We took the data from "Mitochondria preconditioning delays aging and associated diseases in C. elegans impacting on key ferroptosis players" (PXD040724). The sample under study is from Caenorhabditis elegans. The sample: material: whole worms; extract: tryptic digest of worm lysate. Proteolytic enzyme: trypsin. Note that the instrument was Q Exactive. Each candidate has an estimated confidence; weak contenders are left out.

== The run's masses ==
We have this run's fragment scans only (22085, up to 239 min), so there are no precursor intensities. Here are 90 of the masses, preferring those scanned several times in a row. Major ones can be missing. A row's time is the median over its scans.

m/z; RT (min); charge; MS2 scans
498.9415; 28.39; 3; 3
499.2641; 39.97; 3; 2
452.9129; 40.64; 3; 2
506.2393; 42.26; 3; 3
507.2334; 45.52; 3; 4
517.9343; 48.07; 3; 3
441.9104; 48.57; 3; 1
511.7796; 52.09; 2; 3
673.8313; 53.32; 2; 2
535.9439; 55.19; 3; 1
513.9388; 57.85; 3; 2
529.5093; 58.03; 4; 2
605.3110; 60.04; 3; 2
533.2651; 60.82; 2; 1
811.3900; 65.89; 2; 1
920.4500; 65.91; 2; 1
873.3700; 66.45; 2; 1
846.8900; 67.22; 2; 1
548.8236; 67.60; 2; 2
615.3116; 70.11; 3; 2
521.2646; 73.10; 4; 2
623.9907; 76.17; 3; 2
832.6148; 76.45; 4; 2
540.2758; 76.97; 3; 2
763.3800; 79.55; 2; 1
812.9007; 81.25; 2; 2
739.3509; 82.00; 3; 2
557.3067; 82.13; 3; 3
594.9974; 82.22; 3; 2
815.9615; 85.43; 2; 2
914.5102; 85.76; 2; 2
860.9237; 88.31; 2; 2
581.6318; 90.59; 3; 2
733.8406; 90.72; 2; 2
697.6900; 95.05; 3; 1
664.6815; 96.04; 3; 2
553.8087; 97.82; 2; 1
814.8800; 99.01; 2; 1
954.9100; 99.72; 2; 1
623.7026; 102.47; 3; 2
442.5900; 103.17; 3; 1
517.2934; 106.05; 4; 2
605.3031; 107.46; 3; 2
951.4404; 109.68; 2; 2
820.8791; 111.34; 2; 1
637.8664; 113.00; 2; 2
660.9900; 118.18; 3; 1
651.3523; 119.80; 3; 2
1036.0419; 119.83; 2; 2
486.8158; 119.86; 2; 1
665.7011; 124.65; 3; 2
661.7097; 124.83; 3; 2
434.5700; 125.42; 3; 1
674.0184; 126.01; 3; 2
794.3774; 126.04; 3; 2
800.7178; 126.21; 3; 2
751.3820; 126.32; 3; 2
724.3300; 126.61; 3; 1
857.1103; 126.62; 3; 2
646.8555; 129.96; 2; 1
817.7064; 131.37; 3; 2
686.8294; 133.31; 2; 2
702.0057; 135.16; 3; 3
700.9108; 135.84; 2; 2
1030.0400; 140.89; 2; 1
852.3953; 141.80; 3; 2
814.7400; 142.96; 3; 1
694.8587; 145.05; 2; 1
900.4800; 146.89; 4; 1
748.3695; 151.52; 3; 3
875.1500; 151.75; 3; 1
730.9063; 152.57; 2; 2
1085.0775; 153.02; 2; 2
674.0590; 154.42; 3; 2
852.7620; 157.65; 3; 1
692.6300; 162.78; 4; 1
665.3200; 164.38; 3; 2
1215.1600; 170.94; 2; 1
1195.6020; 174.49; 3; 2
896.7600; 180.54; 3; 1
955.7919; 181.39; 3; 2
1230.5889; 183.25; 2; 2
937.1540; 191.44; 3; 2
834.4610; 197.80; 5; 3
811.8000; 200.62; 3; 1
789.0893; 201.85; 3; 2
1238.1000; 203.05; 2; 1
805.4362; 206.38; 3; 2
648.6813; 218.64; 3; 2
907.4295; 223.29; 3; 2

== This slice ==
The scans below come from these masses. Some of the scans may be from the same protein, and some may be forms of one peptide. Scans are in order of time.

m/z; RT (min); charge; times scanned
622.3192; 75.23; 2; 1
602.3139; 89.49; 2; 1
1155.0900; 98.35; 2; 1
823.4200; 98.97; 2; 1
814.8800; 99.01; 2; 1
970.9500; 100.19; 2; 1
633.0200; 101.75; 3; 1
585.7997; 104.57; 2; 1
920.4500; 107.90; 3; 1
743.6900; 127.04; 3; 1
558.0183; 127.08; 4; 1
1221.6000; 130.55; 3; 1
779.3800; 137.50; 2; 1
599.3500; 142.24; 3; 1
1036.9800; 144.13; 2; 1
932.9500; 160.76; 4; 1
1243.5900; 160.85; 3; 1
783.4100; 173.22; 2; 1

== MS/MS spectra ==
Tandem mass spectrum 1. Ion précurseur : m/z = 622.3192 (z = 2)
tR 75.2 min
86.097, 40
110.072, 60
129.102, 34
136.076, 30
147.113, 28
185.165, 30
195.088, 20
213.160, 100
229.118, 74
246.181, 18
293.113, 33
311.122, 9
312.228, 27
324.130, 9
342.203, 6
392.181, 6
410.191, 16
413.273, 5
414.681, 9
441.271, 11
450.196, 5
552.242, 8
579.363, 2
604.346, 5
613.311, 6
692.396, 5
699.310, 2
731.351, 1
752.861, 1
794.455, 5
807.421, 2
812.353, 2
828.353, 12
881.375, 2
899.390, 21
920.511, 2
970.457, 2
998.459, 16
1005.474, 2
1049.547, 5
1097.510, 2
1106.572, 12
Peak annotations: 147.113 is y1 +K; 246.181 is y2 +V; 692.396 is y6; 807.421 is y7 +D; 920.511 is y8 +I; 1049.547 is y9 +E; 1106.572 is y10 +G; 195.088 is b2 +HG; 324.130 is b3 +E; 552.242 is b5 +ID; 699.310 is b6 +F; 828.353 is b7 +E; 414.681 is b7(2+); 899.390 is b8 +A; 450.196 is b8(2+); 998.459 is b9 +V; 129.102 is y1-H2O; 881.375 is b8-H2O; 970.457 is a9; 613.311 is precursor-H2O(2+); 229.118 is ID internal; 86.097 is imm(L/I); 110.072 is imm(H)
ID: HGEIDFEAVVK (confident)

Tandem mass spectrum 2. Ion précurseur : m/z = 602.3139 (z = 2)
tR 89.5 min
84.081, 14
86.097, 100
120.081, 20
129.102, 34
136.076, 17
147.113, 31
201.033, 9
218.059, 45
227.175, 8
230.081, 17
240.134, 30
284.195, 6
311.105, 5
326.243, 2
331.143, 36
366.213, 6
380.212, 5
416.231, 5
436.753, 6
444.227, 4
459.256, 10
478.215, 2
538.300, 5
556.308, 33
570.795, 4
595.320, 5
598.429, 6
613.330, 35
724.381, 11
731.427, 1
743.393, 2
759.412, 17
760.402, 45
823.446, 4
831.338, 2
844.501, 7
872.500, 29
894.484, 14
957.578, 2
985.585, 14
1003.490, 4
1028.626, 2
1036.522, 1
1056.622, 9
Peak annotations: 147.113 is y1 +K; 459.256 is y5; 556.308 is y6 +P; 613.330 is y7 +G; 760.402 is y8 +F; 218.059 is b2 +GC[Carbamidomethyl]; 331.143 is b3 +L; 444.227 is b4 +L; 129.102 is y1-H2O; 538.300 is y6-H2O; 595.320 is y7-H2O; 416.231 is a4; 227.175 is LL internal; 84.081 is imm(K-NH3); 86.097 is imm(L/I); 120.081 is imm(F)
ID: GC[Carbamidomethyl]LLFGPPGTGK (confident)

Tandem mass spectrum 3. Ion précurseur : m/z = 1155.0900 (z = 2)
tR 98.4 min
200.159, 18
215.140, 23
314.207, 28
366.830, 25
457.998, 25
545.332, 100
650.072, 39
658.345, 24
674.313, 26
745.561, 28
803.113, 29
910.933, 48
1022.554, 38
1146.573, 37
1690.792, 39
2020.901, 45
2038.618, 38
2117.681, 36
Peak annotations: 545.332 is y5; 1022.554 is y9; 215.140 is b2 +TL; 314.207 is b3 +V; 910.933 is b16(2+)
ID: TLVAYATHYEHSQYVGLLDK picked at isotope +1 (probable)

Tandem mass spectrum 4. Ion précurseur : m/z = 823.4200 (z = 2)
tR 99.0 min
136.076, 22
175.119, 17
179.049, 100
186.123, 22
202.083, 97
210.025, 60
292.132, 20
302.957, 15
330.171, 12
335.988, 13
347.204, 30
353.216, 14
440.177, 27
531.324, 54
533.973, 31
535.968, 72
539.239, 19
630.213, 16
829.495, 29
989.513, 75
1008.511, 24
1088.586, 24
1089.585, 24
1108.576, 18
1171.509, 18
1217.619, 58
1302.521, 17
Peak annotations: 175.119 is y1 +R; 347.204 is y3 +TA; 531.324 is y5 +AL; 829.495 is y8 +NAL; 989.513 is y9 +C[Carbamidomethyl]; 1088.586 is y10 +V; 1217.619 is y11 +E; 202.083 is b2 +SN; 1089.585 is y10 M+1
ID: SNVQEVC[Carbamidomethyl]NALALTAR (confident)

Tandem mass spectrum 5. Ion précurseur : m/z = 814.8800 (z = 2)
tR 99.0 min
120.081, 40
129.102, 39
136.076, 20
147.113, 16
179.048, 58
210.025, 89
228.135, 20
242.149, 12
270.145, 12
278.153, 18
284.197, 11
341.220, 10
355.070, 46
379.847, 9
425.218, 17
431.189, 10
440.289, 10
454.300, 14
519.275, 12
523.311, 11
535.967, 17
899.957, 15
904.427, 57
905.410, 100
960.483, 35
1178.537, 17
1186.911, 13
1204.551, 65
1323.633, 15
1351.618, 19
Peak annotations: 147.113 is y1 +K; 278.153 is y2 +M; 425.218 is y3 +F; 960.483 is b8; 1204.551 is b10 +ED; 1351.618 is b11 +F; 129.102 is y1-H2O; 120.081 is imm(F)
ID: AEREFVIDEDFMK (probable)

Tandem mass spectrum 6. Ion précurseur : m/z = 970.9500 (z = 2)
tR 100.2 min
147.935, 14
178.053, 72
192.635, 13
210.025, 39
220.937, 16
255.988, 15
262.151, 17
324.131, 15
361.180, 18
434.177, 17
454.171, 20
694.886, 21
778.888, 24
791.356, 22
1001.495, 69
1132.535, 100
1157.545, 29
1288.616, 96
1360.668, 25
Peak annotations: 361.180 is y3 +GER; 1001.495 is y9; 1132.535 is y10 +M; 1288.616 is y12 +GV
ID: YGMTEAGVMTTNPLNGER (possible)

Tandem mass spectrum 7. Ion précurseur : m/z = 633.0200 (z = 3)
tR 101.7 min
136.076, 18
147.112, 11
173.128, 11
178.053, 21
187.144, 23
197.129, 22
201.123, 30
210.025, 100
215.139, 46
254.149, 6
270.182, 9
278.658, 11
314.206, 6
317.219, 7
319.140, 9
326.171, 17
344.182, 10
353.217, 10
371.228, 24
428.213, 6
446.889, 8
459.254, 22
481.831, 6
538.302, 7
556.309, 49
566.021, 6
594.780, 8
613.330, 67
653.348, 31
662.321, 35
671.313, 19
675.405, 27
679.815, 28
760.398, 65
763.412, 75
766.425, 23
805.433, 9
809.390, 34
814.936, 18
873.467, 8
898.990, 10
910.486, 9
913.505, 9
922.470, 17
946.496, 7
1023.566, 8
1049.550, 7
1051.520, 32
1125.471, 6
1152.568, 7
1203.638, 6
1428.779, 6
Peak annotations: 147.112 is y1 +K; 459.254 is y5; 556.309 is y6 +P; 278.658 is y6(2+); 613.330 is y7 +G; 760.398 is y8 +F; 1428.779 is y14; 763.412 is y15(2+) +P; 898.990 is y18(2+) +GIT; 270.182 is b3 +VGI; 371.228 is b4 +T; 910.486 is b9; 1023.566 is b10 +L; 538.302 is y6-H2O; 353.217 is b4-H2O; 653.348 is PPKGC[Carbamidomethyl]L internal
ID: VGITPPKGC[Carbamidomethyl]LLFGPPGTGK picked at isotope +1 (confident)

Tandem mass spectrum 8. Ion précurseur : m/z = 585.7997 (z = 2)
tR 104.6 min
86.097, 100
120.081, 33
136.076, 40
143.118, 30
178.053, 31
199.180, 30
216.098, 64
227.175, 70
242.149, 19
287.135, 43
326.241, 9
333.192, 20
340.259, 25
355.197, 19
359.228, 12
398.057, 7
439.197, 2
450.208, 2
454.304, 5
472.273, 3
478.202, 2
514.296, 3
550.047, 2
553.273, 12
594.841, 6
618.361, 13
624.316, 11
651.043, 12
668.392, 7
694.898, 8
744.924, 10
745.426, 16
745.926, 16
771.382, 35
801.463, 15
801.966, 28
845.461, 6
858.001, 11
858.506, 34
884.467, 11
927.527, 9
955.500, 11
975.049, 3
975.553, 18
Peak annotations: 333.192 is y2 +WK; 553.273 is y4 +GY; 624.316 is y5 +A; 771.382 is y6 +F; 884.467 is y7 +I; 955.500 is y8 +A; 216.098 is b2 +TN; 287.135 is b3 +A; 439.197 is FAGY internal; 86.097 is imm(L/I); 120.081 is imm(F); 136.076 is imm(Y)
ID: TNAIFAGYWK (confident)

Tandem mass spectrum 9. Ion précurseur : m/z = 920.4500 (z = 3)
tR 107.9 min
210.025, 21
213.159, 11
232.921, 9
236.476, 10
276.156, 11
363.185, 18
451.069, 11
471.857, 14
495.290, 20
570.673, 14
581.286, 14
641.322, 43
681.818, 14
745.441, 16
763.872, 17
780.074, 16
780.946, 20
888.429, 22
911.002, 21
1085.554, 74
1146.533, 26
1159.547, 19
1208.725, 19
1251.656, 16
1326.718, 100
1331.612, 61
Peak annotations: 276.156 is y2 +EK; 641.322 is y5 +EHV; 1146.533 is y9; 1331.612 is y11 +NA; 213.159 is b2 +VI; 1085.554 is y20-H2O(2+)
ID: VINEDKLASEAGSLNAC[Carbamidomethyl]TMIEHVEK picked at isotope +1 (possible); alternatively VIN[Deamidated]EDKLASEAGSLNAC[Carbamidomethyl]TMIEHVEK (unlikely)
A deamidated peptide is hard to tell from a heavier isotope of the unmodified one.

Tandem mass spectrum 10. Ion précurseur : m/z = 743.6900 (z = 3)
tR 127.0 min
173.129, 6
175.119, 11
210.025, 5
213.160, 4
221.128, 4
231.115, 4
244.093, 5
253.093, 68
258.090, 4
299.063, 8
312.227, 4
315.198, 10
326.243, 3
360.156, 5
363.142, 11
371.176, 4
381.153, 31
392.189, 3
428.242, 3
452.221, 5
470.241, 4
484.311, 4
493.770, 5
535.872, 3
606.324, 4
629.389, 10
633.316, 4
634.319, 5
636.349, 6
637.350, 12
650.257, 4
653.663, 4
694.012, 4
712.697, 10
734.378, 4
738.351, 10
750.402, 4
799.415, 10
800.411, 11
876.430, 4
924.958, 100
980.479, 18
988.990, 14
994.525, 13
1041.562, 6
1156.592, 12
Peak annotations: 175.119 is y1 +R; 629.389 is y6; 315.198 is y6(2+); 493.770 is y9(2+) +EID; 876.430 is y15(2+); 924.958 is y16(2+) +P; 988.990 is y17(2+) +Q; 253.093 is b2 +DH; 381.153 is b3 +Q; 428.242 is y4-NH3; 980.479 is y17-NH3(2+); 363.142 is b3-H2O; 213.160 is IV internal; 258.090 is PC[Carbamidomethyl] internal; 371.176 is PC[Carbamidomethyl]I internal; 470.241 is PC[Carbamidomethyl]IV internal
ID: DHQPC[Carbamidomethyl]IVFMDEIDAIGGRR (probable)

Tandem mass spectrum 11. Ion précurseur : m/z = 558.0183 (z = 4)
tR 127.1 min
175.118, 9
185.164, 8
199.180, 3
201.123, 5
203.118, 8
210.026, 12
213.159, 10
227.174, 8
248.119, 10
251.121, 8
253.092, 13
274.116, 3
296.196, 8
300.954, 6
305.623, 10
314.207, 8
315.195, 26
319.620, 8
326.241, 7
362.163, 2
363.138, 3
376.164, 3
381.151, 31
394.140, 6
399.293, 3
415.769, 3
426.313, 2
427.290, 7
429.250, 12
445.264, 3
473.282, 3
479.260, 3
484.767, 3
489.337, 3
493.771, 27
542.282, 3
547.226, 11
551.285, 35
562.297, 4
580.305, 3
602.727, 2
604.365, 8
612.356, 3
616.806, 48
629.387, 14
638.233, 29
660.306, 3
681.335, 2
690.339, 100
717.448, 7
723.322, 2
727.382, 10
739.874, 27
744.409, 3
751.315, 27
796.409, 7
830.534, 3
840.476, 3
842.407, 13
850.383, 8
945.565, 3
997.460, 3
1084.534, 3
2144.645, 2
Same neutral mass as scan 10, at another charge and at about the same time. The peaks in common include that scan's b2, b3, y1, y6, y6(2+) and y9(2+).
Peak annotations: 175.118 is y1 +R; 445.264 is y4 +GGR; 629.387 is y6 +AI; 315.195 is y6(2+); 744.409 is y7 +D; 429.250 is y8(2+) +I; 493.771 is y9(2+) +E; 551.285 is y10(2+) +D; 616.806 is y11(2+) +M; 690.339 is y12(2+) +F; 739.874 is y13(2+) +V; 796.409 is y14(2+) +I; 253.092 is b2 +DH; 381.151 is b3 +Q; 638.233 is b5 +PC[Carbamidomethyl]; 319.620 is b5(2+); 751.315 is b6 +I; 376.164 is b6(2+); 850.383 is b7 +V; 997.460 is b8 +F; 612.356 is y6-NH3; 727.382 is y7-NH3; 484.767 is y9-H2O(2+); 1084.534 is y10-NH3; 542.282 is y10-H2O(2+); 681.335 is y12-H2O(2+); 363.138 is b3-H2O; 723.322 is a6; 185.164 is IV-CO internal; 213.159 is IV internal; 394.140 is FMD internal
ID: DHQPC[Carbamidomethyl]IVFMDEIDAIGGRR (confident)

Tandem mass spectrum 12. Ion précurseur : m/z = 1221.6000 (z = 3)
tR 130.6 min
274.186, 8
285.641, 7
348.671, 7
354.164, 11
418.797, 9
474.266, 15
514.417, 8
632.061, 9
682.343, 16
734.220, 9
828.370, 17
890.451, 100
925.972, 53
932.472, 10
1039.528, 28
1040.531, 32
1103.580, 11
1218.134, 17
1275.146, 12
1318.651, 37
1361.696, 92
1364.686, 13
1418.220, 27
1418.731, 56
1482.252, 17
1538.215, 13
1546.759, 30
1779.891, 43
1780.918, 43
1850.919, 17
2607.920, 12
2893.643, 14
Peak annotations: 274.186 is y2 +VR; 474.266 is y4 +AE; 932.472 is y8; 682.343 is y12(2+); 1779.891 is y16; 890.451 is y16(2+); 1850.919 is y17 +A; 925.972 is y17(2+); 1039.528 is y20(2+) +GAV; 1103.580 is y21(2+) +Q; 1361.696 is y26(2+); 1418.220 is y27(2+) +L; 1482.252 is y28(2+) +Q; 828.370 is b7; 354.164 is b3-H2O; 1418.731 is y27(2+) M+1
ID: EIEAEQQLSSDNLQGAVAPTFAGFQVTNKDAEVR (probable)

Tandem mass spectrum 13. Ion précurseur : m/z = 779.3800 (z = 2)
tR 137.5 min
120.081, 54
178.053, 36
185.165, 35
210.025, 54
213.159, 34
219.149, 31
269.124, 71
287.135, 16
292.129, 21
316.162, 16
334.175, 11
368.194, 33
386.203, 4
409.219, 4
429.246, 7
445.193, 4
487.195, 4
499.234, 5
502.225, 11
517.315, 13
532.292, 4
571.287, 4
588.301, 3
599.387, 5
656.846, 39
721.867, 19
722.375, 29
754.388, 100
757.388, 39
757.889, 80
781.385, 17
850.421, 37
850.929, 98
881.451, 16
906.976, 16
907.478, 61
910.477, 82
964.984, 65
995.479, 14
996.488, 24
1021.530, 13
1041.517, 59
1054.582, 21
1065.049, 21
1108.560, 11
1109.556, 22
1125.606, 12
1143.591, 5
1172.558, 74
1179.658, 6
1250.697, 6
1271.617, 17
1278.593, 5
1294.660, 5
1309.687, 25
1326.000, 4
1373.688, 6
Peak annotations: 409.219 is y3 +FSR; 754.388 is y6 +PTF; 910.477 is y8 +GV; 1041.517 is y9 +M; 1172.558 is y10 +M; 1271.617 is y11 +V; 287.135 is b3 +NAT; 386.203 is b4 +V; 269.124 is b3-H2O; 368.194 is b4-H2O; 499.234 is b5-H2O; 1278.593 is b12-H2O; 120.081 is imm(F)
ID: NATVMMGVPTFFSR (probable)

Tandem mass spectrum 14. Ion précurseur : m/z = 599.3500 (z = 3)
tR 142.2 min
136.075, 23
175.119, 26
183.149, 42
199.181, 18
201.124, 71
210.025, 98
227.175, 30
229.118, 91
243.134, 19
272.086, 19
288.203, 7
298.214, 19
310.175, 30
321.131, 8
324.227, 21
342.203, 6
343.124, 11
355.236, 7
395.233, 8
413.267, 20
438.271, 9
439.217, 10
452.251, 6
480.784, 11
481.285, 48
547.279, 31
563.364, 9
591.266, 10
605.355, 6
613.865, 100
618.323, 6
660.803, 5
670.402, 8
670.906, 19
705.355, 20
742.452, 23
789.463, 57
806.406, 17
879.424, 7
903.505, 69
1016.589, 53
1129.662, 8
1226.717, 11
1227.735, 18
Peak annotations: 175.119 is y1 +R; 563.364 is y4 +LFK; 789.463 is y6 +PE; 395.233 is y6(2+); 903.505 is y7 +N; 452.251 is y7(2+); 1016.589 is y8 +I; 1129.662 is y9 +L; 1226.717 is y10 +P; 613.865 is y10(2+); 670.402 is y11(2+) +L; 229.118 is b2 +EV; 605.355 is y10-NH3(2+); 310.175 is b3-H2O; 439.217 is b4-H2O; 201.124 is a2; 199.181 is LI-CO internal; 227.175 is LI internal; 243.134 is EL internal; 324.227 is LPL internal; 342.203 is VEL internal; 438.271 is PLIN internal
ID: EVVELPLINPELFKR (confident)

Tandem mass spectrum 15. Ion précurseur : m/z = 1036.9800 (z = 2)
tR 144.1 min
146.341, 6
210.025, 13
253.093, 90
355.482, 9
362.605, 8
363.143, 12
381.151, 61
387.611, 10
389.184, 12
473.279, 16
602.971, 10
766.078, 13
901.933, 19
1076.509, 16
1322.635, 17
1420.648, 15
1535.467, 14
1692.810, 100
Against scan 11, this peptide measures about 156.10 Da lighter. Shared peaks include that scan's b2 and b3. Moved by the same mass: that scan's y6 to 473.279 (y5 here).
Peak annotations: 473.279 is y5; 1076.509 is y10; 1322.635 is y12 +VF; 1692.810 is y15 +PC[Carbamidomethyl]I; 253.093 is b2 +DH; 381.151 is b3 +Q; 901.933 is y16-H2O(2+); 363.143 is b3-H2O
ID: DHQPC[Carbamidomethyl]IVFMDEIDAIGGR (probable)

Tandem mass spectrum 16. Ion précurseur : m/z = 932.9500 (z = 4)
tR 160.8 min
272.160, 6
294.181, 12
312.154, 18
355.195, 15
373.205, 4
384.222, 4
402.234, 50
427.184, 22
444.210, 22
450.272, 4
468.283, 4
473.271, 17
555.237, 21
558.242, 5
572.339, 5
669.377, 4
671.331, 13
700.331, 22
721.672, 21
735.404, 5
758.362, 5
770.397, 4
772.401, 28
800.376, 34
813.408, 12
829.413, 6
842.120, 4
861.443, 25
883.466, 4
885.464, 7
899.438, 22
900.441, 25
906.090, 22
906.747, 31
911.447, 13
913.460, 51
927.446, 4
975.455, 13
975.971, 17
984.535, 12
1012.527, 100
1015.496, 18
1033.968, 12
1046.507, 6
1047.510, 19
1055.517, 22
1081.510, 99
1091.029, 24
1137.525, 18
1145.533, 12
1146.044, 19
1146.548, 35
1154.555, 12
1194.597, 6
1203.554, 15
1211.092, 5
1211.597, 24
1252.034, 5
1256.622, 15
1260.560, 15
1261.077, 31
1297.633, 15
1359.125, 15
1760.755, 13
Peak annotations: 402.234 is y4; 473.271 is y5 +A; 572.339 is y6 +V; 735.404 is y7 +Y; 829.413 is y14(2+); 975.455 is y16(2+) +EY; 1081.510 is y18(2+) +PD; 1145.533 is y19(2+) +Q; 1260.560 is y21(2+) +DD; 906.090 is y23(3+) +PV; 558.242 is b4; 671.331 is b5 +L; 800.376 is b6 +E; 913.460 is b7 +L; 1012.527 is b8 +V; 1359.125 is b22(2+); 384.222 is y4-H2O; 1252.034 is y21-NH3(2+); 885.464 is a7; 984.535 is a8; 312.154 is PVD internal; 355.195 is VAPS internal; 427.184 is PVDD internal; 555.237 is PVDDQ internal; 1146.044 is y19(2+) M+1; 1146.548 is y19(2+) M+2
ID: LC[Carbamidomethyl]FHLELVPVDDQPDEYDFRVEEFYVAPSAK picked at isotope +1 (confident)

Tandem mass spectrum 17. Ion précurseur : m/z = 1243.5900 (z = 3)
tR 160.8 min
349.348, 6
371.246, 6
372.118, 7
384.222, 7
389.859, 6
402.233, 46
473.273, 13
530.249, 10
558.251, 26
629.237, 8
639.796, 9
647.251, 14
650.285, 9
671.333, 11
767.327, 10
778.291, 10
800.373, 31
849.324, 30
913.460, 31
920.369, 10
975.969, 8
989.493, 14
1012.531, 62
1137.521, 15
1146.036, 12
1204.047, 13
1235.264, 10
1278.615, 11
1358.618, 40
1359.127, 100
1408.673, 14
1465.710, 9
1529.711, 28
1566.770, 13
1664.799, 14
Peak annotations: none
ID: unknown

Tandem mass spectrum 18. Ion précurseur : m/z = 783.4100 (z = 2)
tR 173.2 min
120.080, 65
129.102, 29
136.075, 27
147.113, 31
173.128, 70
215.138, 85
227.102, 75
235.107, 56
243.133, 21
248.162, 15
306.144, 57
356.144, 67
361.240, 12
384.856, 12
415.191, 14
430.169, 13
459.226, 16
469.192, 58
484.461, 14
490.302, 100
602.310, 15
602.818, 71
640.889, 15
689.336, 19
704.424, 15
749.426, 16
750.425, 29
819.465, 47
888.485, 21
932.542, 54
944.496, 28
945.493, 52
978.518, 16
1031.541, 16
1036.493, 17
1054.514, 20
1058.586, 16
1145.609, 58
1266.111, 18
Peak annotations: 147.113 is y1 +K; 490.302 is y4 +PFV; 819.465 is y7 +DTL; 932.542 is y8 +I; 243.133 is b2 +EL; 129.102 is y1-H2O; 469.192 is b4-H2O; 215.138 is a2; 120.080 is imm(F)
ID: ELEDFIDTLPFVK (confident)

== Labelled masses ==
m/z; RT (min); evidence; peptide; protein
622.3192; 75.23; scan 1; HGEIDFEAVVK; rpt-4
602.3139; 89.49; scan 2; GC[Carbamidomethyl]LLFGPPGTGK; rpt-4
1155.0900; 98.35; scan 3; TLVAYATHYEHSQYVGLLDK picked at isotope +1; cri-3
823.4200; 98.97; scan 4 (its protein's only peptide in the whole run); SNVQEVC[Carbamidomethyl]NALALTAR; Protein phosphatase (O18183) (rests on one peptide)
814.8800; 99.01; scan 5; AEREFVIDEDFMK; rpt-4
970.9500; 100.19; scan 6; YGMTEAGVMTTNPLNGER (uncertain); acs-11, if the peptide is right
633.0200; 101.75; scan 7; VGITPPKGC[Carbamidomethyl]LLFGPPGTGK picked at isotope +1; rpt-4
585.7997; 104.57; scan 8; TNAIFAGYWK; acs-11
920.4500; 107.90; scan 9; VINEDKLASEAGSLNAC[Carbamidomethyl]TMIEHVEK picked at isotope +1 (only a guess); acs-11, if the peptide is right
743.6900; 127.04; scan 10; DHQPC[Carbamidomethyl]IVFMDEIDAIGGRR; rpt-4
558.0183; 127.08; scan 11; DHQPC[Carbamidomethyl]IVFMDEIDAIGGRR; rpt-4
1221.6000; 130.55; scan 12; EIEAEQQLSSDNLQGAVAPTFAGFQVTNKDAEVR; cri-3
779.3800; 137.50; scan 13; NATVMMGVPTFFSR; acs-11
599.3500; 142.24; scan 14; EVVELPLINPELFKR; rpt-4
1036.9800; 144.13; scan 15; DHQPC[Carbamidomethyl]IVFMDEIDAIGGR; rpt-4
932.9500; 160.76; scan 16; LC[Carbamidomethyl]FHLELVPVDDQPDEYDFRVEEFYVAPSAK picked at isotope +1; cri-3
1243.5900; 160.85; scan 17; unlabelled; -
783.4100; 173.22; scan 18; ELEDFIDTLPFVK; acs-11

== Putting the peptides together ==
- Scans 1, 2, 5, 7, 10, 11, 14 and 15: 7 peptides of Probable 26S proteasome regulatory subunit 10B (rpt-4, O17071). These scans cover residues 164-197, 241-259, 340-350 and 374-386 of its 406 residues.
- Scans 3, 12 and 16: 3 peptides of Conserved regulator of innate immunity protein 3 (cri-3, Q21018). These scans cover residues 49-82, 137-167 and 210-229 of its 236 residues.
- Scans 8, 13 and 18: 3 peptides of Fatty Acid CoA Synthetase family (acs-11, Q20264). These scans cover residues 252-265, 353-362 and 412-424 of its 505 residues. Scans 6 and 9 may belong here too.